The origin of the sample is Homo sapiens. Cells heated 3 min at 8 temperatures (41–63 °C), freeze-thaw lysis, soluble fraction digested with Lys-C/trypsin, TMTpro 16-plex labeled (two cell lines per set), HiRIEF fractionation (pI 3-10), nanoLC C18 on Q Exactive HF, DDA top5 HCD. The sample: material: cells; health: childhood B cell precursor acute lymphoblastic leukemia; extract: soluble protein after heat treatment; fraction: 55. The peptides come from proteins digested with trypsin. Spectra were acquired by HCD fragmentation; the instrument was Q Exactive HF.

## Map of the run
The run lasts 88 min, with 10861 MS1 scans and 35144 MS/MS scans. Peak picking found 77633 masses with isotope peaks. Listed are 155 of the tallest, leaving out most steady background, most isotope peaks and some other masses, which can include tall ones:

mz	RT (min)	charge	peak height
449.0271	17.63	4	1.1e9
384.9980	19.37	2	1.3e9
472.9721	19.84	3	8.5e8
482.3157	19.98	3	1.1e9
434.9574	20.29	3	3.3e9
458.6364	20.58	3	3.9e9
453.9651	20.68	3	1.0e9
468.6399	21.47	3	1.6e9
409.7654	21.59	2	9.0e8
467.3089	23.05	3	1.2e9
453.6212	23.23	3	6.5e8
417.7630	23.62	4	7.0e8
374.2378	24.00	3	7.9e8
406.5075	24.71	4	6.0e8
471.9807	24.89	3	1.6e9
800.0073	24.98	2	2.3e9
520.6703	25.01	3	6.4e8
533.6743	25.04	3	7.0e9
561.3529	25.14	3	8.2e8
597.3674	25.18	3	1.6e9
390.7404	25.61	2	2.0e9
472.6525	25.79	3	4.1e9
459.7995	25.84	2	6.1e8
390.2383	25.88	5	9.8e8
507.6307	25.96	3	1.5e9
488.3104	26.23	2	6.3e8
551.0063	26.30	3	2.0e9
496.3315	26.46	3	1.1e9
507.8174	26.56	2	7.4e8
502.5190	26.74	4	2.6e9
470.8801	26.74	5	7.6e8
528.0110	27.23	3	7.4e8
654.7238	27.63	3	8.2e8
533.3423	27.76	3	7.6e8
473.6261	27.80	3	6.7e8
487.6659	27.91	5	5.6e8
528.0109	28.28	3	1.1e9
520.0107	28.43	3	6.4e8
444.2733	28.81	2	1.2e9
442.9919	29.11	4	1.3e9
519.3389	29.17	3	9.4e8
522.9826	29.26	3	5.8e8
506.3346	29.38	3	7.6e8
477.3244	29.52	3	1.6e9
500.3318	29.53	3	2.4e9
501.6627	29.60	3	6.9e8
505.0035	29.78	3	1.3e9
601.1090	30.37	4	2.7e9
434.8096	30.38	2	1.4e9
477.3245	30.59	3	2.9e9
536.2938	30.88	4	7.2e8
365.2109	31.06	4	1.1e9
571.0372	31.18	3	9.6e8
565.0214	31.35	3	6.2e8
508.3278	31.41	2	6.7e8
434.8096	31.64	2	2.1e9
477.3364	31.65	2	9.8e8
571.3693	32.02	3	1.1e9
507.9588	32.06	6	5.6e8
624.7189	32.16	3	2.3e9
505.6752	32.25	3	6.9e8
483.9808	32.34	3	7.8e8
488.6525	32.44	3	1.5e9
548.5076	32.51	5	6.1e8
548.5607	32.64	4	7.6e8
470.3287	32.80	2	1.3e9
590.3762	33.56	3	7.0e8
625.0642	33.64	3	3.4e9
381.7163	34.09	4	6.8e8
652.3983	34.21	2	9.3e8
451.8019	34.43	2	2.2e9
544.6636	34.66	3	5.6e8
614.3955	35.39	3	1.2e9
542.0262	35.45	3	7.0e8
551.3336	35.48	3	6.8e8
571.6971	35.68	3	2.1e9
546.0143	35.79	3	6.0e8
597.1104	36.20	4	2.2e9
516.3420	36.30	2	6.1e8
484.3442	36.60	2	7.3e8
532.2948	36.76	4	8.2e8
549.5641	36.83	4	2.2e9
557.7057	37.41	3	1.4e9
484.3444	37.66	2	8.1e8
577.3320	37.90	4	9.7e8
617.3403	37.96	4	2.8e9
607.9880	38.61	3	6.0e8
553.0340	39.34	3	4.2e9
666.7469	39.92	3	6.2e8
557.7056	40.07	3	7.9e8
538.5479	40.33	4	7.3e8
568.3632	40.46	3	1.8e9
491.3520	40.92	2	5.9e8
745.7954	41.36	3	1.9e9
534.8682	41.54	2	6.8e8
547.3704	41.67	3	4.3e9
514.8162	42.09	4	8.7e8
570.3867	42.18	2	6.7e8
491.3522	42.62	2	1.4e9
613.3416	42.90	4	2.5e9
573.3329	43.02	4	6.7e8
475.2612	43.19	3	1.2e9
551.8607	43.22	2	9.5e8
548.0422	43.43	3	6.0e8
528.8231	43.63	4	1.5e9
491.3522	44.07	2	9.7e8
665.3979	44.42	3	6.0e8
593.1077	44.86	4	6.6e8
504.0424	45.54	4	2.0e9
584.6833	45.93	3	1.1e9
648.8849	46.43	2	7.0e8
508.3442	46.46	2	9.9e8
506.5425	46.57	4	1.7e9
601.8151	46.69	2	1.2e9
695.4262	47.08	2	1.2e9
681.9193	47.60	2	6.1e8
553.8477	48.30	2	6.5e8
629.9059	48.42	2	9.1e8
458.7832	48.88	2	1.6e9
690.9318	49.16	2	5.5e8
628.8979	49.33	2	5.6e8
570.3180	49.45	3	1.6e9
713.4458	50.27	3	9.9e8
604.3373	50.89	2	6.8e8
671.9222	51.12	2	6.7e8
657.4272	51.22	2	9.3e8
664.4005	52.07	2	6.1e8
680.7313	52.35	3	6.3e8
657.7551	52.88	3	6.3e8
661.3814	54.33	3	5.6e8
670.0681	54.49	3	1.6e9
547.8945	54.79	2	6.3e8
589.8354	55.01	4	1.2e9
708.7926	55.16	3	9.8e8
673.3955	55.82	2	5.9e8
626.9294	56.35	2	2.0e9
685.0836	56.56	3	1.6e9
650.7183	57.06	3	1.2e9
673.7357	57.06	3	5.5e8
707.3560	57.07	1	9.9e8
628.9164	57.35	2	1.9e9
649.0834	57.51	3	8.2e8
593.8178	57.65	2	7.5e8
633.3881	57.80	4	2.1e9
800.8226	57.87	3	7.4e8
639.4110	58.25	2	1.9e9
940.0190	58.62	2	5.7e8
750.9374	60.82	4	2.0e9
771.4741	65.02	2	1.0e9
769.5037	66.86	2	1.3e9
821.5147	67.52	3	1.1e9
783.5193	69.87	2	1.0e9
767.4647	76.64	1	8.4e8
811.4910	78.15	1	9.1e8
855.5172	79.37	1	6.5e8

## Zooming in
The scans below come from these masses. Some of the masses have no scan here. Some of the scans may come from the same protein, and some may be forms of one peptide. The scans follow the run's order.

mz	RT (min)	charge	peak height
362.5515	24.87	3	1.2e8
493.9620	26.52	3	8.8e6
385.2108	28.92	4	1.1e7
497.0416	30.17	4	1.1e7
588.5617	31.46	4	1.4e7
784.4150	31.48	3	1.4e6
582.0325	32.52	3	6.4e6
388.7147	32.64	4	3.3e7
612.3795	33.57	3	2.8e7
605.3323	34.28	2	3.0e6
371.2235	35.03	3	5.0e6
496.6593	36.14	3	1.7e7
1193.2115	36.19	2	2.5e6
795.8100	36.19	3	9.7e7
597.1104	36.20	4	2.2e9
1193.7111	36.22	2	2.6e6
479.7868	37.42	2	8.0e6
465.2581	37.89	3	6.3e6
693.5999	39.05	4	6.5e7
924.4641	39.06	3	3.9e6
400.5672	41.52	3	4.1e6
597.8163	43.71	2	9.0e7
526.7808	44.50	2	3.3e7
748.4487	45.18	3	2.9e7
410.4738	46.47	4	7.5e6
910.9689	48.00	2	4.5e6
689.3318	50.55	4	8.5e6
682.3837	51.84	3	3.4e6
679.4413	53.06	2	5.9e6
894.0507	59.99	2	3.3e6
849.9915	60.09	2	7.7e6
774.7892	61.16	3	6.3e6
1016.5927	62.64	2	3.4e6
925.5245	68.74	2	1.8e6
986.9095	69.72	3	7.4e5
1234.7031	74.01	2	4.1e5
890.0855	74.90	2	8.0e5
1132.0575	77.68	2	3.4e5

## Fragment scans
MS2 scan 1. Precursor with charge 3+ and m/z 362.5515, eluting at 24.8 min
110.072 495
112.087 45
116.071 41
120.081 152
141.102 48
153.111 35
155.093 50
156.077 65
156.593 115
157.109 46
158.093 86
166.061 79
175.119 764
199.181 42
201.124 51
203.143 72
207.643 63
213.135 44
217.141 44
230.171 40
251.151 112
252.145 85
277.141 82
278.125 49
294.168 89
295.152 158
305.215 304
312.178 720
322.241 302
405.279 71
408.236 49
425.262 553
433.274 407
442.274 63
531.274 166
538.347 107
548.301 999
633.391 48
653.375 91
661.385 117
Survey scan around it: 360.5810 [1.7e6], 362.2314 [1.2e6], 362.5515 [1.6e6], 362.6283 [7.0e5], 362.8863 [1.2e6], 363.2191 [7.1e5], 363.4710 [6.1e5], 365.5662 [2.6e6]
Identified fragments: b3+ = 548.30; y1+ = 175.12; y2+ = 312.18; y3+ = 425.26; immonium H = 110.07; b2+ = 433.27; whole tag = 305.22; y2-NH3+ = 295.15; b4+ = 661.39; y2++ = 156.59; internal LH = 251.15; y4+ = 538.35; y5+ = 653.38; y2-H2O+ = 294.17; y1-NH3+ = 158.09; a2+ = 405.28; y3-NH3+ = 408.24; a4+ = 633.39; y1-H2O+ = 157.11; immonium R-NH3 = 112.09; y3++ = 213.14
Top candidate: [TMTpro]-AGDILHR
Confidence in the match: 98%
Other contenders: -

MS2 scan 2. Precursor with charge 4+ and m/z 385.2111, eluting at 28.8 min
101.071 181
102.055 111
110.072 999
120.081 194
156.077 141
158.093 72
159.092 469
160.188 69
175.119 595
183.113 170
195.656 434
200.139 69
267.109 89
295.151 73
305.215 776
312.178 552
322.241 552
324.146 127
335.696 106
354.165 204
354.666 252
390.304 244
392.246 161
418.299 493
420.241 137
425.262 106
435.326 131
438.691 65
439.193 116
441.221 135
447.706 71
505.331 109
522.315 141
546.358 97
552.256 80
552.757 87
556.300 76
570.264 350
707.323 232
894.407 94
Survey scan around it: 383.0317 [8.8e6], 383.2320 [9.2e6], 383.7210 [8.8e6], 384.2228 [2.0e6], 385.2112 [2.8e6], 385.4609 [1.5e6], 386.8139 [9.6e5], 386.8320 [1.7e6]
Identified fragments: immonium H = 110.07; whole tag = 305.22; y1+ = 175.12; y2+ = 312.18; b1+ = 418.30; immonium W = 159.09; y4+ = 570.26; a1+ = 390.30; y5+ = 707.32; y5++ = 354.17; immonium Q = 101.07; y3+ = 441.22; internal WH = 324.15; immonium E = 102.06; b2+ = 546.36; internal HE = 267.11; y4-H2O+ = 552.26; y2-NH3+ = 295.15; y1-NH3+ = 158.09; y6-NH3++ = 438.69
Top candidate: [TMTpro]-IQVWHEEHR
Confidence in the match: 99%
Other contenders: -

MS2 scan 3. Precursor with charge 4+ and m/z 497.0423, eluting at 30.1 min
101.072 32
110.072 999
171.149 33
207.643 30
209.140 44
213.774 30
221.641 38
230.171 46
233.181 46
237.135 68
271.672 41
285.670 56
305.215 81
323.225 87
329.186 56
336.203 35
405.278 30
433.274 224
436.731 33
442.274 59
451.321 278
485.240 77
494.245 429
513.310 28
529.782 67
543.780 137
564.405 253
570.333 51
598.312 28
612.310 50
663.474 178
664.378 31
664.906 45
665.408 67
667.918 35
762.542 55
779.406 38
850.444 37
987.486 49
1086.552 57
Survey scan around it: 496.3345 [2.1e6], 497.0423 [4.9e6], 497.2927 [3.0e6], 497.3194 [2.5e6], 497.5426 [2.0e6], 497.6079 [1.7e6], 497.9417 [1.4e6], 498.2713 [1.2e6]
Identified fragments: immonium H = 110.07; b6++ = 494.25; y1+ = 451.32; y2+ = 564.41; b1+ = 433.27; y3+ = 663.47; b7++ = 543.78; whole tag = 305.22; b6-H2O++ = 485.24; internal VH = 237.14; b7+ = 1086.55; b3++ = 329.19; b2++ = 285.67; y4+ = 762.54; b2+ = 570.33; b8++ = 612.31; b6+ = 987.49; internal VH-CO = 209.14; internal VHV = 336.20; b5++ = 436.73; immonium Q = 101.07; a1+ = 405.28
Top candidate: [TMTpro]-QHSSQDVHVVLK[TMTpro]
Confidence in the match: 99%
Other contenders: -

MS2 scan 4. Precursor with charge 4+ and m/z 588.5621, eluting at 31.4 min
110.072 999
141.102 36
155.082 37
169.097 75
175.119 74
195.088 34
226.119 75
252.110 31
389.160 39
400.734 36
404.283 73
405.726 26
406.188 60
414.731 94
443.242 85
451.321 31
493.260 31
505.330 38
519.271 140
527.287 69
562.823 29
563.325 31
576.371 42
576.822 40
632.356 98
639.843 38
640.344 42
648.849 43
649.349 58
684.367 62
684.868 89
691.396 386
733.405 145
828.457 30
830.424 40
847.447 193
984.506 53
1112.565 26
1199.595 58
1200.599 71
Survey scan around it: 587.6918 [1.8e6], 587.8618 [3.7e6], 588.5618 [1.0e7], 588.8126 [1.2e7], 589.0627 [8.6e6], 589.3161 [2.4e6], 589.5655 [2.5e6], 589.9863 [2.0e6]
Identified fragments: immonium H = 110.07; b4+ = 691.40; y7+ = 847.45; y6+ = 733.41; y4+ = 519.27; y5+ = 632.36; b5++ = 414.73; b12++ isotope = 684.87; b6++ = 443.24; internal GPA = 226.12; internal PA = 169.10; y1+ = 175.12; b1+ = 404.28; y11+ isotope = 1200.60; b8++ = 527.29; b12++ = 684.37; y3+ = 406.19; y11+ = 1199.60; b17+++ = 649.35; y8+ = 984.51; b11++ = 648.85; b3+ = 576.37; b11-H2O++ isotope = 640.34; b9++ = 576.82; y7-NH3+ = 830.42; y3-NH3+ = 389.16; b2+ = 505.33; b11-H2O++ = 639.84; internal GP = 155.08; internal PA-CO = 141.10; internal HG = 195.09; internal HN = 252.11; b5+ = 828.46; b5-H2O++ = 405.73; y10+ = 1112.57
Top candidate: [TMTpro]-VTADHGPAVSGAHNTIIC[Carbamidomethyl]AR
Confidence in the match: 99%
Other contenders: -

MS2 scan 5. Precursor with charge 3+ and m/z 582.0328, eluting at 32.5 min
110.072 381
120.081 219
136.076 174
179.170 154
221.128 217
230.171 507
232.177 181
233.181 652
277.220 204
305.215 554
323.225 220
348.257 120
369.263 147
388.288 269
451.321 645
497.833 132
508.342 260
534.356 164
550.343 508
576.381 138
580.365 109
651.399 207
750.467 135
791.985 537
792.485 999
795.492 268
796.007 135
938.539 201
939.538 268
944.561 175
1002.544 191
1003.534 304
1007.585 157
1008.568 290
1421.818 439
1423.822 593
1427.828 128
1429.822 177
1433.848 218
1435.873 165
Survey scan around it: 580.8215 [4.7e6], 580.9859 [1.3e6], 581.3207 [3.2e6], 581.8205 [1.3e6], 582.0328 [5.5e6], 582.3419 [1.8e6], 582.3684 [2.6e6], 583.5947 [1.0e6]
Identified fragments: y1+ = 451.32; whole tag = 305.22; y3+ = 651.40; y6+ = 1007.59; b1++ = 369.26
Top candidate: [TMTpro]-K[TMTpro]REAEAK[TMTpro]
Confidence in the match: 40%
Other contenders: [TMTpro]-K[TMTpro]LENE[Methyl]GK[TMTpro] (confidence 20%); something else (confidence 40%)
Different peptides fit this precursor.

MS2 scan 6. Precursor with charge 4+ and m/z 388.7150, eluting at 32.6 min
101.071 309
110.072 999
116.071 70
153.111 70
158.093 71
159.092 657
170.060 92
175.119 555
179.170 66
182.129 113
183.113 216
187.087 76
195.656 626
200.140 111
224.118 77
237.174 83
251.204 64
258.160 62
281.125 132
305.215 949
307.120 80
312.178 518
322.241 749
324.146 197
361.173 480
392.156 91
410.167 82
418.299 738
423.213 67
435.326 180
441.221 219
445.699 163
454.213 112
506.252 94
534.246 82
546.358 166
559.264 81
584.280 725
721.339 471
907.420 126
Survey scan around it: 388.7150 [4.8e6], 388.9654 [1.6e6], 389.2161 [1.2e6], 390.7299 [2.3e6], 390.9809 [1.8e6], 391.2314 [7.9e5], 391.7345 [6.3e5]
Relative to scan 2, the neutral mass is about 14.02 Da heavier. Shared peaks include scan 2's b1+, b2+, y1+, y2+ and y3+. Shifted by that mass, divided by the ion's charge: scan 2's y4+ to 584.28, y5+ to 721.34, y5++ to 361.17.
Identified fragments: immonium H = 110.07; whole tag = 305.22; b1+ = 418.30; y4+ = 584.28; immonium W = 159.09; y1+ = 175.12; y2+ = 312.18; y5++ = 361.17; y5+ = 721.34; immonium Q = 101.07; y3+ = 441.22; internal WH = 324.15; b2+ = 546.36; y6-NH3++ = 445.70; internal HE[Methyl] = 281.13; y6+ = 907.42; y6++ = 454.21; internal HE[Methyl]E-H2O = 392.16; internal HE[Methyl]E = 410.17; y8-NH3++ = 559.26; y1-NH3+ = 158.09; y3-H2O+ = 423.21
Top candidate: [TMTpro]-IQVWHE[Methyl]EHR
Confidence in the match: 90%
Other contenders: -

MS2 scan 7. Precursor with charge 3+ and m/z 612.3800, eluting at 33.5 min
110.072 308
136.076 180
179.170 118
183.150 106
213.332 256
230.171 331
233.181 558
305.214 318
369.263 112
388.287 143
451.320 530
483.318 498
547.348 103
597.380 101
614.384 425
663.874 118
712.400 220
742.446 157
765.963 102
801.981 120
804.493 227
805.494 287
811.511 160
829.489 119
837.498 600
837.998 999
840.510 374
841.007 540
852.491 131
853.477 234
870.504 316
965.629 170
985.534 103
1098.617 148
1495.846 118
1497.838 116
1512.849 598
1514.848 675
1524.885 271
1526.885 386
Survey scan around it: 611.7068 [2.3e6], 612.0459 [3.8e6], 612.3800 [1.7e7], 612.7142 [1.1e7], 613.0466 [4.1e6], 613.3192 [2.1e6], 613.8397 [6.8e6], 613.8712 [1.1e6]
Identified fragments: y1+ = 451.32; b3++ = 483.32; y2+ = 614.38; whole tag = 305.21; y4+ = 870.50; y4-NH3+ = 853.48; immonium Y = 136.08; b3+ = 965.63; y3+ = 742.45; y6+ = 1098.62; y4-H2O+ = 852.49; b1++ = 369.26; y5+ = 985.53; b4++ = 547.35
Top candidate: [TMTpro]-K[TMTpro]LDQQYK[TMTpro]
Confidence in the match: 99%
Other contenders: -

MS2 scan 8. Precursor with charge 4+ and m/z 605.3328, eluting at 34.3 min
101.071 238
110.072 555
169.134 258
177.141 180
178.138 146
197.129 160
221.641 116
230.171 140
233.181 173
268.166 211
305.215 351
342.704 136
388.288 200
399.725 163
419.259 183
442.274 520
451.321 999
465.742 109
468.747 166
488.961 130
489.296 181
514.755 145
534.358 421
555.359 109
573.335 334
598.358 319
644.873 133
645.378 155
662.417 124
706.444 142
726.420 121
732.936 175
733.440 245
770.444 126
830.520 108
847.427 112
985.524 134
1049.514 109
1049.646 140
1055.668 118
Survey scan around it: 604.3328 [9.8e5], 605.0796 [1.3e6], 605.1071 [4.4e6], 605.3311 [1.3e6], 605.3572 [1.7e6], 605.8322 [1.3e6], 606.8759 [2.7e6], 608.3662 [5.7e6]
Identified fragments: y1+ = 451.32; immonium H = 110.07; b1+ = 442.27; y2-CH4SO+ = 534.36; whole tag = 305.22; y2+ = 598.36; internal PVA = 268.17; b5++ = 399.73; y4-CH4SO+ = 706.44; b3++ = 342.70; y4+ = 770.44; b1++ = 221.64; b2+ = 555.36
Top candidate: [TMTpro]-HLEGGC[Carbamidomethyl]SVPVAVHTAM[Oxidation]K[TMTpro] picked at isotope +1
Confidence in the match: 70%
Other contenders: something else (confidence 30%)

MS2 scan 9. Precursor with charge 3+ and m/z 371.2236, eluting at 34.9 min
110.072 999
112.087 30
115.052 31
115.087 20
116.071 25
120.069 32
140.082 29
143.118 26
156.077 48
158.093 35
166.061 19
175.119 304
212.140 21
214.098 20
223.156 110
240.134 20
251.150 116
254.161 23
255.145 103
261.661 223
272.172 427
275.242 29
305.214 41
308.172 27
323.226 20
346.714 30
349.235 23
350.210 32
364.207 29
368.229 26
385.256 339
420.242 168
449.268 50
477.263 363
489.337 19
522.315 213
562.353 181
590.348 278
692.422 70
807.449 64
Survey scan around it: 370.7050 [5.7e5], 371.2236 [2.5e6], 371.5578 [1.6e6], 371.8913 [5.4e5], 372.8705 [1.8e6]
Identified fragments: immonium H = 110.07; y2+ = 272.17; b2+ = 477.26; y3+ = 385.26; y1+ = 175.12; b3+ = 590.35; y4++ = 261.66; y4+ = 522.32; a3+ = 562.35; b1+ = 420.24; internal LH = 251.15; internal LH-CO = 223.16; y2-NH3+ = 255.15; y6+ = 692.42; a2+ = 449.27; whole tag = 305.21; y1-NH3+ = 158.09; y6++ = 346.71; immonium R-NH3 = 112.09; b4++ = 364.21; internal GLH = 308.17; y3-NH3+ = 368.23; y2-H2O+ = 254.16
Top candidate: [TMTpro]-N[Deamidated]GLHLPR
Confidence in the match: 99%
Other contenders: -

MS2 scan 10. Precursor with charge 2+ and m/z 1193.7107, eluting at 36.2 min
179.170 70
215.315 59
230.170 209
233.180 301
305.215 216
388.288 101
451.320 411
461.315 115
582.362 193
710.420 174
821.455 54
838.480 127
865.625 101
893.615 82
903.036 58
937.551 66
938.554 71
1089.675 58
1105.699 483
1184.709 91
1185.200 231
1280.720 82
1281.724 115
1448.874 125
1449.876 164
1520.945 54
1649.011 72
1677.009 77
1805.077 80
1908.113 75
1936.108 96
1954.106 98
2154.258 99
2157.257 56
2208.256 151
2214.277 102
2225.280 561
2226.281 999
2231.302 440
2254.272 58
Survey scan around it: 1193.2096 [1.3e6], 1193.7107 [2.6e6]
Identified fragments: b4+ = 1105.70; y1+ = 451.32; whole tag = 305.22; y2+ = 582.36; y3+ = 710.42; b7+ isotope = 1449.88; y4+ = 838.48; b7+ = 1448.87; b1+ = 461.32; y8+ isotope = 1281.72; a2+ = 865.63; b2+ = 893.62; y8+ = 1280.72; y5+ isotope = 938.55; y5+ = 937.55; y4-NH3+ = 821.46
Top candidate: [TMTpro]-RK[TMTpro]PDTIEVQQMK[TMTpro] picked at isotope +1
Confidence in the match: 99%
Other contenders: -

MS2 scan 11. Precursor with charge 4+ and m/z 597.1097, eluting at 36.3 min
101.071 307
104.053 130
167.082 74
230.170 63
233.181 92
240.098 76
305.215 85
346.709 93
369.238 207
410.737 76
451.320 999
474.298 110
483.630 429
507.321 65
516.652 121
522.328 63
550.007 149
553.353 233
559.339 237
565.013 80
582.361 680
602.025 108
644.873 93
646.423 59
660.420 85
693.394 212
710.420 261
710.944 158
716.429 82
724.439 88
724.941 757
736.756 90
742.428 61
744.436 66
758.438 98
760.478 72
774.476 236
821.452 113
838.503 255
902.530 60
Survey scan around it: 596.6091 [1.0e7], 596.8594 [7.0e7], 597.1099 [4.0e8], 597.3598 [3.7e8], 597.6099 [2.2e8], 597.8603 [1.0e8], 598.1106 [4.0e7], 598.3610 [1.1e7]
Identified fragments: y1+ = 451.32; b7++ = 724.94; y2+ = 582.36; b7+++ = 483.63; immonium Q = 101.07; y3+ = 710.42; b9++ = 838.50; b9+++ = 559.34; b8++ = 774.48; b4++ = 553.35; y3-NH3+ = 693.39; b4+++ = 369.24; immonium M = 104.05; b8+++ = 516.65; y4-NH3+ = 821.45; b10+++ = 602.03; b6++ = 660.42; whole tag = 305.22; b7-NH3++ = 716.43; b10++ = 902.53
Top candidate: [TMTpro]-RK[TMTpro]PDTIEVQQMK[TMTpro]
Confidence in the match: 99%
Other contenders: -

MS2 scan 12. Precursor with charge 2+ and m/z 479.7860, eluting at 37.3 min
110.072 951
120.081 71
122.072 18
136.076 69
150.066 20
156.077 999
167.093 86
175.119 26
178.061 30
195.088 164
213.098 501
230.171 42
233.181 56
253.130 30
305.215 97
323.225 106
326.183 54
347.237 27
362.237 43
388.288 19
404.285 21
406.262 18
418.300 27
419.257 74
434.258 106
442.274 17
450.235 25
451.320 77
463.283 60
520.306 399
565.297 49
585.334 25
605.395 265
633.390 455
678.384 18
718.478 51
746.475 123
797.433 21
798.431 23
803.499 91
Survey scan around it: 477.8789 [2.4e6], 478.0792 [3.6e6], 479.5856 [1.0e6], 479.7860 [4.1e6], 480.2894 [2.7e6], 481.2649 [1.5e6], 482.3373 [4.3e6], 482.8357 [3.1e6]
Identified fragments: y1+ = 156.08; immonium H = 110.07; y2+ = 213.10; b4+ = 633.39; b3+ = 520.31; a4+ = 605.40; y2-H2O+ = 195.09; b5+ = 746.48; whole tag = 305.22; b6+ = 803.50; b2+ = 463.28; y3+ = 326.18; a5+ = 718.48; b1+ = 362.24
Top candidate: [TMTpro]-GTGLLGH
Confidence in the match: 98%
Other contenders: -

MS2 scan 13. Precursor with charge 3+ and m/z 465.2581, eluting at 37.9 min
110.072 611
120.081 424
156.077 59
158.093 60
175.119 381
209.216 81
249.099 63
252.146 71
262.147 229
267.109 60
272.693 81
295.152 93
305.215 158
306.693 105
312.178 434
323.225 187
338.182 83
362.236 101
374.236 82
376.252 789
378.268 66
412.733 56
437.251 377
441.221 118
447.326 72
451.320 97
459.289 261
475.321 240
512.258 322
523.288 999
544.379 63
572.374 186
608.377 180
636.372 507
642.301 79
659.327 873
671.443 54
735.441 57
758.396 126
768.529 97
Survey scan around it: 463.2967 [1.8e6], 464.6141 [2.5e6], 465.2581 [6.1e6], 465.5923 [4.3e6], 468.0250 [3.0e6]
Identified fragments: b2+ = 523.29; y5+ = 659.33; b1+ = 376.25; immonium H = 110.07; b3+ = 636.37; y2+ = 312.18; immonium F = 120.08; y1+ = 175.12; y4+ = 512.26; b2-CH4SO+ = 459.29; b3-CH4SO+ = 572.37; a3+ = 608.38; whole tag = 305.22; y6+ = 758.40; y3+ = 441.22; y2-NH3+ = 295.15; y5-NH3+ = 642.30; internal EH-H2O = 249.10; y1-NH3+ = 158.09; internal EH = 267.11; b4+ = 735.44; b4-CH4SO+ = 671.44
Top candidate: [TMTpro]-AM[Oxidation]LVFAEHR
Confidence in the match: 99%
Other contenders: -

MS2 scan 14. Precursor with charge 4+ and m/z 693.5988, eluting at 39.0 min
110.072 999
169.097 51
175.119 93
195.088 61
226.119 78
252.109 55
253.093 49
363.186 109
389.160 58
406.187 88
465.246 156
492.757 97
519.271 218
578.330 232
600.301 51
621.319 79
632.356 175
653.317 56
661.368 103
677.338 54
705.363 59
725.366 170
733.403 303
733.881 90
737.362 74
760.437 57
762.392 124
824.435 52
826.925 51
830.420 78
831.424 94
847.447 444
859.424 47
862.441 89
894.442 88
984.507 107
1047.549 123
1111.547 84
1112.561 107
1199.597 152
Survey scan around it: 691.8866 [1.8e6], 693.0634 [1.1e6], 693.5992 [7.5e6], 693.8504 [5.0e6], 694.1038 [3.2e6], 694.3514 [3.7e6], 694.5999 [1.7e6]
Compared with scan 4, this peptide measures about 420.15 Da heavier. The peaks in common include scan 4's y3+, y4+, y5+, y6+, y7+, y8+, y10+ and y11+. Shifted by that mass, divided by the ion's charge: that scan's b1+ to 824.44 (b4+ here), b4+ to 1111.55 (b7+ here), b6++ to 653.32 (b9++ here), b8++ to 737.36 (b11++ here), b12++ to 894.44 (b15++ here).
Identified fragments: immonium H = 110.07; y7+ = 847.45; y6+ = 733.40; b2+ = 578.33; y4+ = 519.27; y5+ = 632.36; b3+ = 725.37; b1+ = 465.25; y11+ = 1199.60; y15++ = 762.39; b7-CH4SO+ = 1047.55; y8+ = 984.51; y10+ = 1112.56; b3-CH4SO+ = 661.37; y8++ = 492.76; y1+ = 175.12; y14++ = 733.88; y3+ = 406.19; b15++ = 894.44; b7+ = 1111.55; b13++ = 830.42; internal GPA = 226.12; b11++ = 737.36; internal HG = 195.09; y3-NH3+ = 389.16; b4-CH4SO+ = 760.44; b9++ = 653.32; internal HN = 252.11; b4+ = 824.44; internal PA = 169.10; y11++ = 600.30; internal DH = 253.09
Top candidate: [TMTpro]-C[Carbamidomethyl]LM[Oxidation]VTADHGPAVSGAHNTIIC[Carbamidomethyl]AR
Confidence in the match: 99%
Other contenders: -

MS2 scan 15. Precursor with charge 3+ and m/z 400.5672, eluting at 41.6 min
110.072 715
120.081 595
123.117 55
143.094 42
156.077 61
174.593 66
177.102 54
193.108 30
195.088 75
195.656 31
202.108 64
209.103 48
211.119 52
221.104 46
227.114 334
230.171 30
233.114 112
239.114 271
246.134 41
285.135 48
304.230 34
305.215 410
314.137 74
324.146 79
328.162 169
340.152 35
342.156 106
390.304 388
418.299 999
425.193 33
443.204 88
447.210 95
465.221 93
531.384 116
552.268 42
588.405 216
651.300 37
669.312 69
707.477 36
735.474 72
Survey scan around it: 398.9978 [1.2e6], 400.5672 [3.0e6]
Identified fragments: b1+ = 418.30; immonium H = 110.07; immonium F = 120.08; whole tag = 305.22; a1+ = 390.30; y2+ = 227.11; internal HT = 239.11; b3+ = 588.41; y3+ = 328.16; b2+ = 531.38; y4++ = 233.11; internal GFH = 342.16; y4-H2O+ = 447.21; y4+ = 465.22; internal GFHT = 443.20; b4+ = 735.47; y6+ = 669.31; internal HT-CO = 211.12; y2-H2O+ = 209.10; internal FH = 285.14; internal HT-H2O = 221.10; y6-H2O+ = 651.30; a4+ = 707.48
Top candidate: [TMTpro]-LLGFHTHA
Confidence in the match: 99%
Other contenders: -

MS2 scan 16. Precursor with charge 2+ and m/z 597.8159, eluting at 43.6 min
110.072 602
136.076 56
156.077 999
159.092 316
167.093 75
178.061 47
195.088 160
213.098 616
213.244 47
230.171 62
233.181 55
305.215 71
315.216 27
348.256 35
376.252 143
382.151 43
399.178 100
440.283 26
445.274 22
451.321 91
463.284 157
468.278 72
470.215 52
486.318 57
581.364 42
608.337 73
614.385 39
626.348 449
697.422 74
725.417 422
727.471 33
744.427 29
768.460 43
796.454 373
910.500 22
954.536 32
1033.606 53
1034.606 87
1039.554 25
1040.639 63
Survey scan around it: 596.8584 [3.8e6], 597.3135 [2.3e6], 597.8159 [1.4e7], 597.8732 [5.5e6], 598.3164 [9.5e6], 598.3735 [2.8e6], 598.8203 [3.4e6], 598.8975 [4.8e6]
Identified fragments: y1+ = 156.08; y2+ = 213.10; immonium H = 110.07; b3+ = 626.35; b4+ = 725.42; b5+ = 796.45; immonium W = 159.09; y2-H2O+ = 195.09; b2+ = 463.28; b1+ = 376.25; y3+ = 399.18; a4+ = 697.42; b3-H2O+ = 608.34; whole tag = 305.22; immonium Y = 136.08; y4+ = 470.22; a5+ = 768.46; a1+ = 348.26; b7+ = 1039.55; b2-H2O+ = 445.27
Top candidate: [TMTpro]-ASYVAWGH
Confidence in the match: 99%
Other contenders: -

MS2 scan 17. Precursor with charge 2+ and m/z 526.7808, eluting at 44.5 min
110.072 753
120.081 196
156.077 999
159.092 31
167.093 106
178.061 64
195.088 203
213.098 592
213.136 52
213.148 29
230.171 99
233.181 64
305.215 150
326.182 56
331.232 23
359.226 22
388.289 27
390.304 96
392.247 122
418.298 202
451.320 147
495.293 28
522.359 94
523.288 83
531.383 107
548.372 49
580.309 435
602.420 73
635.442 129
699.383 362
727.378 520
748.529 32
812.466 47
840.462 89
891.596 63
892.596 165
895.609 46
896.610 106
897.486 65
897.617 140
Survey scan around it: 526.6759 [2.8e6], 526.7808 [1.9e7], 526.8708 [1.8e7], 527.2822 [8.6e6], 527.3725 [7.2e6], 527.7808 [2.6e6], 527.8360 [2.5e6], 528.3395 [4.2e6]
Identified fragments: y1+ = 156.08; immonium H = 110.07; y2+ = 213.10; b4+ = 727.38; b3+ = 580.31; a4+ = 699.38; y2-H2O+ = 195.09; immonium F = 120.08; whole tag = 305.22; b1+ = 392.25; b5+ = 840.46; b2+ = 523.29; b6+ = 897.49; y3+ = 326.18; a5+ = 812.47; a2+ = 495.29
Top candidate: [TMTpro]-SMGFIGH
Confidence in the match: 99%
Other contenders: -

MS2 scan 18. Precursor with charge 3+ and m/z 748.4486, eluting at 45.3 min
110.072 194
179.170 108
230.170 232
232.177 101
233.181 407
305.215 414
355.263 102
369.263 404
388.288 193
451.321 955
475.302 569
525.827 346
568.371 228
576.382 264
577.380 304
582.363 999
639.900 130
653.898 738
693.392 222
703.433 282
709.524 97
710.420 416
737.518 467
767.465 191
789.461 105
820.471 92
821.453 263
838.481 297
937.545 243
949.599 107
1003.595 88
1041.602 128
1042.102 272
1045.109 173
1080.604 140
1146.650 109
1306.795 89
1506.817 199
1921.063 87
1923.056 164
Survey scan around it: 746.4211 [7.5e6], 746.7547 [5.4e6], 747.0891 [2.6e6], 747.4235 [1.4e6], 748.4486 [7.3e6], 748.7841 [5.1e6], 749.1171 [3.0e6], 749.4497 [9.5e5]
Relative to scan 11, this peptide measures about 142.09 Da lighter. Shared peaks include that scan's y1+, y2+ and y3+. Shifted by that mass, divided by the ion's charge: scan 11's b7++ to 653.90 (b6++ here), b8++ to 703.43 (b7++ here), b9++ to 767.47 (b8++ here).
Identified fragments: y2+ = 582.36; y1+ = 451.32; b6++ = 653.90; b3++ = 475.30; b1+ = 737.52; y3+ = 710.42; whole tag = 305.22; b1++ = 369.26; b4++ = 525.83; y4+ = 838.48; b7++ = 703.43; y4-NH3+ = 821.45; y5+ = 937.55; y3-NH3+ = 693.39; y10+ = 1506.82; b8++ = 767.47; y6+ = 1080.60; b3+ = 949.60; a1+ = 709.52; y4-H2O+ = 820.47; b6+ = 1306.80
Top candidate: [TMTpro]-K[TMTpro]PDTIE[Methyl]VQQMK[TMTpro]
Confidence in the match: 90%
Other contenders: -

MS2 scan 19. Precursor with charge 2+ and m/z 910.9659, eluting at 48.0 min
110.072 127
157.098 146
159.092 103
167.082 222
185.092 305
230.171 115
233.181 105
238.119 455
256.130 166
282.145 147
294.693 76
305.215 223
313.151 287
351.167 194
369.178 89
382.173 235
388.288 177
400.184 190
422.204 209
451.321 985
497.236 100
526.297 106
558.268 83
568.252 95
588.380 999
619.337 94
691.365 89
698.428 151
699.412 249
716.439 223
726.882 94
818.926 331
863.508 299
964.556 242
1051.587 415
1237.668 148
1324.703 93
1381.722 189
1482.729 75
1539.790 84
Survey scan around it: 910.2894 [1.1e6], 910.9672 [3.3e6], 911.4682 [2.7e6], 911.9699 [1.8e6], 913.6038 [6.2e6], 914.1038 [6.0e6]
Identified fragments: y2+ = 588.38; y1+ = 451.32; internal APS-H2O = 238.12; y6+ = 1051.59; y12++ = 818.93; b2+ = 185.09; y4+ = 863.51; internal PSAG = 313.15; y3-NH3+ = 699.41; y5+ = 964.56; y3+ = 716.44; whole tag = 305.22; b2-H2O+ = 167.08; b5-H2O+ = 422.20; b4-H2O+ = 351.17; internal PSAGS = 400.18; y9+ = 1381.72; internal APS = 256.13; y3-H2O+ = 698.43; y7+ = 1237.67; b3+ = 282.15; a2+ = 157.10; immonium H = 110.07; immonium W = 159.09; b6+ = 497.24; y7++ = 619.34; y10++ = 726.88; y8+ = 1324.70; y9++ = 691.37; b4+ = 369.18; y11+ = 1539.79
Top candidate: [Acetyl]-AAPSAGSWSTFQHK[TMTpro]
Confidence in the match: 99%
Other contenders: -

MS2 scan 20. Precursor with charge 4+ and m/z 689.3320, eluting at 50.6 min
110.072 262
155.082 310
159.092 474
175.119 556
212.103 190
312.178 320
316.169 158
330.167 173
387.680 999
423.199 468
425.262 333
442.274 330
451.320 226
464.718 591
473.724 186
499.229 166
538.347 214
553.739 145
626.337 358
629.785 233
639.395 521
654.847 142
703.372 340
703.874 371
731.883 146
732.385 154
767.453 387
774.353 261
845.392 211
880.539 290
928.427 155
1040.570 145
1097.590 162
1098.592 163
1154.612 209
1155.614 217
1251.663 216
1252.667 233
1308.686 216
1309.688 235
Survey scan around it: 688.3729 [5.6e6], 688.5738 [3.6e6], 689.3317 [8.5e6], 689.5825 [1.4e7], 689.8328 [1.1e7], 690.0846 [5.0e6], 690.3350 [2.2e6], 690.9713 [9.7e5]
Identified fragments: b4++ = 387.68; b6-H2O++ = 464.72; y1+ = 175.12; y5+ = 639.40; immonium W = 159.09; b5++ = 423.20; y6+ = 767.45; y13++ isotope = 703.87; y11++ = 626.34; y13++ = 703.37; y3+ = 425.26; b1+ = 442.27; y2+ = 312.18; internal GP = 155.08; y7+ = 880.54; immonium H = 110.07; b4+ = 774.35; y12+ isotope = 1309.69; y11+ isotope = 1252.67; y10+ isotope = 1155.61; y12+ = 1308.69; y11+ = 1251.66; y4+ = 538.35; b5+ = 845.39; y10+ = 1154.61; internal GPG = 212.10; b6++ = 473.72; b3++ = 330.17; y9+ isotope = 1098.59; y9+ = 1097.59; b6-H2O+ = 928.43; y14++ isotope = 732.39; y14++ = 731.88; y8+ = 1040.57; b7++ = 553.74; y12++ = 654.85
Top candidate: [TMTpro]-HGC[Carbamidomethyl]DATC[Carbamidomethyl]WGPGPGGC[Carbamidomethyl]LQTLLHR
Confidence in the match: 99%
Other contenders: -

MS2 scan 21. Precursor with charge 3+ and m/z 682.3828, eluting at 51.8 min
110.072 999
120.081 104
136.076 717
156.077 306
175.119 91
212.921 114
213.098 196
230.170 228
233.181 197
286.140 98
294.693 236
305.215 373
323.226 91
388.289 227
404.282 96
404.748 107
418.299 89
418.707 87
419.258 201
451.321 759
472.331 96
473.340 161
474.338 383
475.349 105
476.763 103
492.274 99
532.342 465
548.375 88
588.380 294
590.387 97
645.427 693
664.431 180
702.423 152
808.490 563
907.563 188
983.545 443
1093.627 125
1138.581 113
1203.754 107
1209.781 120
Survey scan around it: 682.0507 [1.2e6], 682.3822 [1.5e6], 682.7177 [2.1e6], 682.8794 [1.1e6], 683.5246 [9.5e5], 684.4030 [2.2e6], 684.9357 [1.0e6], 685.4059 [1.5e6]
Identified fragments: immonium H = 110.07; y1+ = 451.32; immonium Y = 136.08; b3+ = 645.43; b4+ = 808.49; b2+ = 532.34; whole tag = 305.22; y2+ = 588.38; y2++ = 294.69; b1+ = 419.26; b5+ = 907.56; y3+ = 702.42; b7+ = 1093.63; y7+ = 1138.58; y5++ = 476.76; internal VAD = 286.14
Top candidate: [TMTpro]-NLLYVADSYNHK[TMTpro]
Confidence in the match: 99%
Other contenders: -

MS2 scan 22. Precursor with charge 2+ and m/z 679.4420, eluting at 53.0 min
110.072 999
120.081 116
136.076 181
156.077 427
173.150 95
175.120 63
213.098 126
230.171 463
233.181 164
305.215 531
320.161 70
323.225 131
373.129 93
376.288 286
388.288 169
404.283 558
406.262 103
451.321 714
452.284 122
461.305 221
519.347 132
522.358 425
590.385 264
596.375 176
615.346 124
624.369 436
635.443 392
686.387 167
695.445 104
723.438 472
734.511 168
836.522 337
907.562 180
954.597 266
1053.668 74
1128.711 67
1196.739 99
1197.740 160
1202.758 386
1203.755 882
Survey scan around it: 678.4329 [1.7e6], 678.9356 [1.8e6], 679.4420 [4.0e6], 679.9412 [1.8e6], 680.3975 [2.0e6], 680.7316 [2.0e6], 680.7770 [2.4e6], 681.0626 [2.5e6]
Identified fragments: y1+ = 451.32; b1+ = 404.28; whole tag = 305.22; b4+ = 723.44; b3+ = 624.37; y2+ = 522.36; y3+ = 635.44; b5+ = 836.52; a1+ = 376.29; y6+ = 954.60; b2+ = 461.31; immonium Y = 136.08; b6+ = 907.56; a3+ = 596.38; y4+ = 734.51; a4+ = 695.45; internal GYV = 320.16
Top candidate: [TMTpro]-VGYVLAK[TMTpro]
Confidence in the match: 99%
Other contenders: -

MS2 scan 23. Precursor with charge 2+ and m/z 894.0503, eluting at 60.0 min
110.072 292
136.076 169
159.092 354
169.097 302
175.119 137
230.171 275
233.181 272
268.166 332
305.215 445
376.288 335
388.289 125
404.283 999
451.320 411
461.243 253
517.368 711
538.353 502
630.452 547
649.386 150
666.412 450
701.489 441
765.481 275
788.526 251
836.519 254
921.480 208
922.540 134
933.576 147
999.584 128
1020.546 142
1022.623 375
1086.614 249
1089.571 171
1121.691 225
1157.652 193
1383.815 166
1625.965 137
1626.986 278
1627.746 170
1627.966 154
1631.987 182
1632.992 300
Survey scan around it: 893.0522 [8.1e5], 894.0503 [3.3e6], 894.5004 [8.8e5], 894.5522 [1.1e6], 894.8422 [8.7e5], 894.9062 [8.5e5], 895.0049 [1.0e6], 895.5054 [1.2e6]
Identified fragments: b1+ = 404.28; b2+ = 517.37; b3+ = 630.45; y2+ = 538.35; y3+ = 666.41; whole tag = 305.22; b4+ = 701.49; y1+ = 451.32; b7+ = 1022.62; a1+ = 376.29; y4+ = 765.48; y5+ = 836.52; b5+ = 788.53; y7+ = 1086.61; b8+ = 1121.69; y8+ = 1157.65; immonium Y = 136.08; y10+ = 1383.82; y3-NH3+ = 649.39; b6-H2O+ = 933.58; y6+ = 999.58
Top candidate: [TMTpro]-VLLASYAVQSK[TMTpro]
Confidence in the match: 99%
Other contenders: -

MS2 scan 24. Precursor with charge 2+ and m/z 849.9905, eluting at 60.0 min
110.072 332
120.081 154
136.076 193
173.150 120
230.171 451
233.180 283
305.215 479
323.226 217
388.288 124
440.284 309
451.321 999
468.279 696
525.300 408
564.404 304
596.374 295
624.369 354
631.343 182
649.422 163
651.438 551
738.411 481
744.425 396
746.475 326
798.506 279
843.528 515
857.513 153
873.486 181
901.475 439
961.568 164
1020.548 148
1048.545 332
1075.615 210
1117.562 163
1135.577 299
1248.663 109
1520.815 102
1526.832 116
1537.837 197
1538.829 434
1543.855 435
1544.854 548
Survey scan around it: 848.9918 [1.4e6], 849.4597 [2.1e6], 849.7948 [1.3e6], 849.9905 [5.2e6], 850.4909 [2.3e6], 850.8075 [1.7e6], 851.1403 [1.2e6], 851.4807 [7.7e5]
Identified fragments: y1+ = 451.32; b1+ = 468.28; y3+ = 651.44; b4+ = 738.41; whole tag = 305.22; b5+ = 901.48; b2+ = 525.30; b3+ = 624.37; b6+ = 1048.55; a1+ = 440.28; y2+ = 564.40; b7+ = 1135.58; a3+ = 596.37; y4+ = 798.51; y6+ = 1075.62; immonium Y = 136.08; a5+ = 873.49; y5+ = 961.57; b7-H2O+ = 1117.56; immonium F = 120.08; a6+ = 1020.55; b8+ = 1248.66
Top candidate: [TMTpro]-YGVNYFSIK[TMTpro]
Confidence in the match: 99%
Other contenders: -

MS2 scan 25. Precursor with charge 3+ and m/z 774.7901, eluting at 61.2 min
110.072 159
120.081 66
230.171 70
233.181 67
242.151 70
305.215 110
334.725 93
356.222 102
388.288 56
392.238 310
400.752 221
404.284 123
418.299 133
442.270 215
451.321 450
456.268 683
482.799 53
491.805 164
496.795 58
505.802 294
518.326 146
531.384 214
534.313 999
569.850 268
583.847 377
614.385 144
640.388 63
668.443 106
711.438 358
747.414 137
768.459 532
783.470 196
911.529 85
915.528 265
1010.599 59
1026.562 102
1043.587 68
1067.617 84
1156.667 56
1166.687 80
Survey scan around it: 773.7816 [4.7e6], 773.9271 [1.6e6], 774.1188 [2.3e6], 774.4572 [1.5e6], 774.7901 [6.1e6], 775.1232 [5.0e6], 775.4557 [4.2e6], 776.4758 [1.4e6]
Identified fragments: b7++ = 534.31; b5++ = 456.27; y4+ = 768.46; y1+ = 451.32; b8++ = 583.85; y3+ = 711.44; b4++ = 392.24; b6++ = 505.80; y5+ = 915.53; b2+ = 531.38; b4+ = 783.47; immonium H = 110.07; y2+ = 614.39; b1+ = 418.30; whole tag = 305.22; b3+ = 668.44; y6-NH3+ = 1026.56; y3++ = 356.22; b3++ = 334.73; b5+ = 911.53; b7+ = 1067.62; b8+ = 1166.69; internal IQ = 242.15; y6+ = 1043.59; immonium F = 120.08; b9++ = 640.39; b6+ = 1010.60; b6-H2O++ = 496.80; y7+ = 1156.67
Top candidate: [TMTpro]-LLHDQVGVIQFGPYK[TMTpro]
Confidence in the match: 99%
Other contenders: -

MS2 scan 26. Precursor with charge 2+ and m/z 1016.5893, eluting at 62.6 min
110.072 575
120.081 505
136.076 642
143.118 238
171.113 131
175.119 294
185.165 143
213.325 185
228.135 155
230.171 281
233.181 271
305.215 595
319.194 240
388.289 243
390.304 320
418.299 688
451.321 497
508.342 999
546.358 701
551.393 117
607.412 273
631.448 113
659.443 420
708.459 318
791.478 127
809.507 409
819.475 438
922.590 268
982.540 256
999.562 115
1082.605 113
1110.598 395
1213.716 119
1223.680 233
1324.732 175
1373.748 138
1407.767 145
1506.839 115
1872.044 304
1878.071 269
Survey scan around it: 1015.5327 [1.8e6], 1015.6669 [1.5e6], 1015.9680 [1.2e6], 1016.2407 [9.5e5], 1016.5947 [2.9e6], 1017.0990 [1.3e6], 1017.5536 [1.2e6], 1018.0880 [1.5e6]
Identified fragments: y2+ = 508.34; b2+ = 546.36; b1+ = 418.30; immonium Y = 136.08; whole tag = 305.22; y1+ = 451.32; b4+ = 819.48; b3+ = 659.44; y5+ = 809.51; b6+ = 1110.60; a1+ = 390.30; y4+ = 708.46; y3+ = 607.41; y6+ = 922.59; b5+ = 982.54; b7+ = 1223.68; b8+ = 1324.73; b9-H2O+ = 1407.77; y9+ = 1373.75; a4+ = 791.48; y8+ = 1213.72; b10-H2O+ = 1506.84; a6+ = 1082.61; a3+ = 631.45
Top candidate: [TMTpro]-LQLC[Carbamidomethyl]YQLTTVGK[TMTpro]
Confidence in the match: 99%
Other contenders: -

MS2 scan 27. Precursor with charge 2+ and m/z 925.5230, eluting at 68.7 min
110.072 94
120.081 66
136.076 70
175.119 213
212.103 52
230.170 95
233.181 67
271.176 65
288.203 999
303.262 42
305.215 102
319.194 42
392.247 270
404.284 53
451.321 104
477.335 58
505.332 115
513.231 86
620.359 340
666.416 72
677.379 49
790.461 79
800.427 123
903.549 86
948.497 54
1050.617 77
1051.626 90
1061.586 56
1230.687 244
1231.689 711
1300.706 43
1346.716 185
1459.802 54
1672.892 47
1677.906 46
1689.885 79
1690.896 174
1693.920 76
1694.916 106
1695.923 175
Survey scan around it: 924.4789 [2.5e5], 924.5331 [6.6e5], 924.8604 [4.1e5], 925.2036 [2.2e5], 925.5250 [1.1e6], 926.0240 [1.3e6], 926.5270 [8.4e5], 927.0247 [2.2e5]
Identified fragments: y2+ = 288.20; b3+ = 620.36; b1+ = 392.25; y12+ = 1230.69; y1+ = 175.12; y8+ = 800.43; b2+ = 505.33; whole tag = 305.22; b7+ isotope = 1051.63; b6+ = 903.55; internal PGGSVD = 513.23; b5+ = 790.46; b7+ = 1050.62; immonium F = 120.08; y2-NH3+ = 271.18; a2+ = 477.34; internal PGG = 212.10; b4+ = 677.38
Top candidate: [TMTpro]-SIN[Deamidated]GILFPGGSVDLR
Confidence in the match: 99%
Other contenders: -

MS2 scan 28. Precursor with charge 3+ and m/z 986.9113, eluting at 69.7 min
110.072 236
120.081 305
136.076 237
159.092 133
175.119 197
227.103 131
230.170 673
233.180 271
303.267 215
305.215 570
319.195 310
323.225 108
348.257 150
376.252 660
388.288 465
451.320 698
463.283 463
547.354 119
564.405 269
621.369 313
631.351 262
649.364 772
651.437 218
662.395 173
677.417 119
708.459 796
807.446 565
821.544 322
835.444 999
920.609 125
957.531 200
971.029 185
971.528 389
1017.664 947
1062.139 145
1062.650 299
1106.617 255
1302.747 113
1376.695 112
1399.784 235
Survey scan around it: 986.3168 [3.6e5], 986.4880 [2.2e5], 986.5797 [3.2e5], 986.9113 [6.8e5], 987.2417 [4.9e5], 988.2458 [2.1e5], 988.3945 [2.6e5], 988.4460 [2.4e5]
Identified fragments: b4+ = 835.44; y7+ = 1017.66; y4+ = 708.46; b3+ = 649.36; y1+ = 451.32; b1+ = 376.25; whole tag = 305.22; a4+ = 807.45; b2+ = 463.28; b11++ isotope = 971.53; y5+ = 821.54; a3+ = 621.37; immonium F = 120.08; y14++ isotope = 1062.65; y2+ = 564.41; b3-H2O+ = 631.35; y3+ = 651.44; b11++ = 971.03; a1+ = 348.26; y14++ = 1062.14; immonium W = 159.09; internal PE = 227.10; y6+ = 920.61; internal NK[TMTpro] = 547.35; b9-H2O+ = 1376.70
Top candidate: [TMTpro]-ASWWPEFSVNK[TMTpro]PVIGSLK[TMTpro] picked at isotope +1
Confidence in the match: 99%
Other contenders: -

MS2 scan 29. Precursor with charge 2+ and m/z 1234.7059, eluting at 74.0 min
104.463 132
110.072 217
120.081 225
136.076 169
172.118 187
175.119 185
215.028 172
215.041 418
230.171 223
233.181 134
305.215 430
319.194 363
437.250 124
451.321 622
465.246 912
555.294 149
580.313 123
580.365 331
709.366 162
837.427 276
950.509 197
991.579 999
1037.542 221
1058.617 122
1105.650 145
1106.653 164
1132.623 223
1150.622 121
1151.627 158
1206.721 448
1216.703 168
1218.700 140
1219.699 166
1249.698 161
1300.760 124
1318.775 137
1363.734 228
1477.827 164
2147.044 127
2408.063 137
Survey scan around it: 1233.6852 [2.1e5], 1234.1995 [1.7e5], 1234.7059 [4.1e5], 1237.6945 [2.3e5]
Identified fragments: y6+ = 991.58; b1+ = 465.25; y1+ = 451.32; whole tag = 305.22; y2+ = 580.37; b5+ = 837.43; b10+ = 1363.73; immonium F = 120.08; b8-H2O+ = 1132.62; b7+ = 1037.54; b6+ = 950.51; y8+ isotope = 1219.70; b3+ = 709.37; b9+ = 1249.70; b8+ isotope = 1151.63; y8+ = 1218.70; y9-NH3+ = 1300.76; a1+ = 437.25; b8+ = 1150.62
Top candidate: [TMTpro]-C[Carbamidomethyl]PFGALSIVNLPSNLEK[TMTpro] picked at isotope +1
Confidence in the match: 99%
Other contenders: -

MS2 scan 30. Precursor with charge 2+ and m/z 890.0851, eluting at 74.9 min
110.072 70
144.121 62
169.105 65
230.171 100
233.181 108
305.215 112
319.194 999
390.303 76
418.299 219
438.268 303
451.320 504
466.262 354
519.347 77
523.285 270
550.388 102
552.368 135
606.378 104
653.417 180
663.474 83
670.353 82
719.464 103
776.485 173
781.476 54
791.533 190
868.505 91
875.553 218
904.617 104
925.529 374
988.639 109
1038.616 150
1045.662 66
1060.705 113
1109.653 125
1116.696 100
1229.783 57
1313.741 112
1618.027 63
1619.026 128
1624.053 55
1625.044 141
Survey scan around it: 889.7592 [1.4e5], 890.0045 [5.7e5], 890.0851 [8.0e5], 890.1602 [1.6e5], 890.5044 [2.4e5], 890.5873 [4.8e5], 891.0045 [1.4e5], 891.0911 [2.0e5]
Identified fragments: y1+ = 451.32; b1+ = 418.30; b6+ = 875.55; y5+ = 791.53; b5+ = 776.49; y8+ = 1060.71; whole tag = 305.22; b7+ = 988.64; b3+ = 606.38; y6+ = 904.62; b4+ = 719.46; y2+ = 550.39; b9+ = 1116.70; y3+ = 663.47; b2+ = 519.35; a1+ = 390.30; b8+ = 1045.66; b10+ = 1229.78
Top candidate: [TMTpro]-LTSLGVIGALVK[TMTpro]
Confidence in the match: 99%
Other contenders: -

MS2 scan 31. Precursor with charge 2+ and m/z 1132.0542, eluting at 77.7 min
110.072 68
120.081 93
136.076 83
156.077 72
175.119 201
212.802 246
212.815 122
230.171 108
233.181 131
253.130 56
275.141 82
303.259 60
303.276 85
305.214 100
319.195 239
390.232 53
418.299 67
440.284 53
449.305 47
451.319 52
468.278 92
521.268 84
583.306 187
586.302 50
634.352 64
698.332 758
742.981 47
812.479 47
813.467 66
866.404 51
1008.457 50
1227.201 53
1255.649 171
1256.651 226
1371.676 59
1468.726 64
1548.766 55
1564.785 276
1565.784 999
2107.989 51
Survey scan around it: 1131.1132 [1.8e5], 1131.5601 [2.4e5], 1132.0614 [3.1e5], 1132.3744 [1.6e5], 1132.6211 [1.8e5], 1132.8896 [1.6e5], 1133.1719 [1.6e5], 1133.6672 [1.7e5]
Identified fragments: y12+ = 1565.78; b3+ = 698.33; y9+ = 1256.65; y1+ = 175.12; b2+ = 583.31; whole tag = 305.21; immonium F = 120.08; b1+ = 468.28; immonium Y = 136.08; y11+ = 1468.73; y10+ = 1371.68; y12-NH3+ = 1548.77; a1+ = 440.28; y4+ = 586.30; y6+ = 812.48
Top candidate: [TMTpro]-YDDPPDWQ[Deamidated]EILTYFR
Confidence in the match: 40%
Other contenders: something else (confidence 60%)

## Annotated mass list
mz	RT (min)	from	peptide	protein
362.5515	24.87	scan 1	[TMTpro]-AGDILHR	PDCD11
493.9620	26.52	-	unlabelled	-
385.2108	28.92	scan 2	[TMTpro]-IQVWHEEHR	MSN
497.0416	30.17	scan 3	[TMTpro]-QHSSQDVHVVLK[TMTpro]	NSFL1C
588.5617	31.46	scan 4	[TMTpro]-VTADHGPAVSGAHNTIIC[Carbamidomethyl]AR	ACLY
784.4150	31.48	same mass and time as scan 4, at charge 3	[TMTpro]-VTADHGPAVSGAHNTIIC[Carbamidomethyl]AR	ACLY
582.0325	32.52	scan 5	[TMTpro]-K[TMTpro]REAEAK[TMTpro] (only a guess)	-
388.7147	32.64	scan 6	[TMTpro]-IQVWHE[Methyl]EHR	MSN
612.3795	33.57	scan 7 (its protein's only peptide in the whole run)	[TMTpro]-K[TMTpro]LDQQYK[TMTpro]	SUDS3 (rests on one peptide)
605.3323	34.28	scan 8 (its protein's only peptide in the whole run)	[TMTpro]-HLEGGC[Carbamidomethyl]SVPVAVHTAM[Oxidation]K[TMTpro] picked at isotope +1 (uncertain)	HMBS, if the peptide is right (rests on one peptide)
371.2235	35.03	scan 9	[TMTpro]-N[Deamidated]GLHLPR	THOP1
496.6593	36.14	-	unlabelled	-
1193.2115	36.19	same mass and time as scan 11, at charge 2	[TMTpro]-RK[TMTpro]PDTIEVQQMK[TMTpro]	MSN (or a close relative)
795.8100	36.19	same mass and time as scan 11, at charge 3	[TMTpro]-RK[TMTpro]PDTIEVQQMK[TMTpro]	MSN (or a close relative)
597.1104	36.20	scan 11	[TMTpro]-RK[TMTpro]PDTIEVQQMK[TMTpro]	MSN (or a close relative)
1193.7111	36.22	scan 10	[TMTpro]-RK[TMTpro]PDTIEVQQMK[TMTpro] picked at isotope +1	MSN (or a close relative)
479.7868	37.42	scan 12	[TMTpro]-GTGLLGH	USP48
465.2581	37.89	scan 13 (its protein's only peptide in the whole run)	[TMTpro]-AM[Oxidation]LVFAEHR	PRCP (rests on one peptide)
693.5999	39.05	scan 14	[TMTpro]-C[Carbamidomethyl]LM[Oxidation]VTADHGPAVSGAHNTIIC[Carbamidomethyl]AR	ACLY
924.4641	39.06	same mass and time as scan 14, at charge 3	[TMTpro]-C[Carbamidomethyl]LM[Oxidation]VTADHGPAVSGAHNTIIC[Carbamidomethyl]AR	ACLY
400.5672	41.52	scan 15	[TMTpro]-LLGFHTHA	THOP1
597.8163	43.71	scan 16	[TMTpro]-ASYVAWGH	NIT2
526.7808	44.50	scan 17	[TMTpro]-SMGFIGH	ACLY
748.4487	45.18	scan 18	[TMTpro]-K[TMTpro]PDTIE[Methyl]VQQMK[TMTpro]	MSN (or a close relative)
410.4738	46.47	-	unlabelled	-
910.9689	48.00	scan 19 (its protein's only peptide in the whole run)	[Acetyl]-AAPSAGSWSTFQHK[TMTpro]	CASP2 (rests on one peptide)
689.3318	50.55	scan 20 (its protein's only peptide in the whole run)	[TMTpro]-HGC[Carbamidomethyl]DATC[Carbamidomethyl]WGPGPGGC[Carbamidomethyl]LQTLLHR	ANKFY1 (rests on one peptide)
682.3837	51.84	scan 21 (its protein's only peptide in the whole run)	[TMTpro]-NLLYVADSYNHK[TMTpro]	NHLRC2 (rests on one peptide)
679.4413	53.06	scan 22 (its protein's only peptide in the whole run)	[TMTpro]-VGYVLAK[TMTpro]	NAA10 (or a close relative) (rests on one peptide)
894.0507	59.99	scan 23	[TMTpro]-VLLASYAVQSK[TMTpro]	MSN
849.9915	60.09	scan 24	[TMTpro]-YGVNYFSIK[TMTpro]	MSN
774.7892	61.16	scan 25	[TMTpro]-LLHDQVGVIQFGPYK[TMTpro]	COPA
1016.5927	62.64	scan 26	[TMTpro]-LQLC[Carbamidomethyl]YQLTTVGK[TMTpro]	COPA
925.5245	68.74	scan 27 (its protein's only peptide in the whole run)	[TMTpro]-SIN[Deamidated]GILFPGGSVDLR	GGH (rests on one peptide)
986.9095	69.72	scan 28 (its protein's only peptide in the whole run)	[TMTpro]-ASWWPEFSVNK[TMTpro]PVIGSLK[TMTpro] picked at isotope +1	ACOX3 (rests on one peptide)
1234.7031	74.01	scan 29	[TMTpro]-C[Carbamidomethyl]PFGALSIVNLPSNLEK[TMTpro] picked at isotope +1	ABCE1
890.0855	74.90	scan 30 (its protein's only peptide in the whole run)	[TMTpro]-LTSLGVIGALVK[TMTpro]	CNOT9 (rests on one peptide)
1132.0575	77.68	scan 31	[TMTpro]-YDDPPDWQ[Deamidated]EILTYFR (only a guess)	ABCE1, if the peptide is right

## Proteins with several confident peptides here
- Scans 2, 6, 10, 11, 18, 23 and 24: 5 peptides of Moesin (MSN, P26038). These scans cover residues 123-133, 172-180, 201-209 and 295-306 of its 577 residues. 2 of the peptides could also come from a close relative.
- Scans 4, 14 and 17: 3 peptides of ATP-citrate synthase (ACLY, P53396). These scans cover residues 893-915 and 1066-1072 of its 1101 residues.
- Scans 9 and 15: 2 peptides of Thimet oligopeptidase (THOP1, P52888). These scans cover residues 152-158 and 269-276 of its 689 residues.
- Scans 25 and 26: 2 peptides of Coatomer subunit alpha (COPA, P53621). These scans cover residues 942-956 and 1010-1021 of its 1224 residues.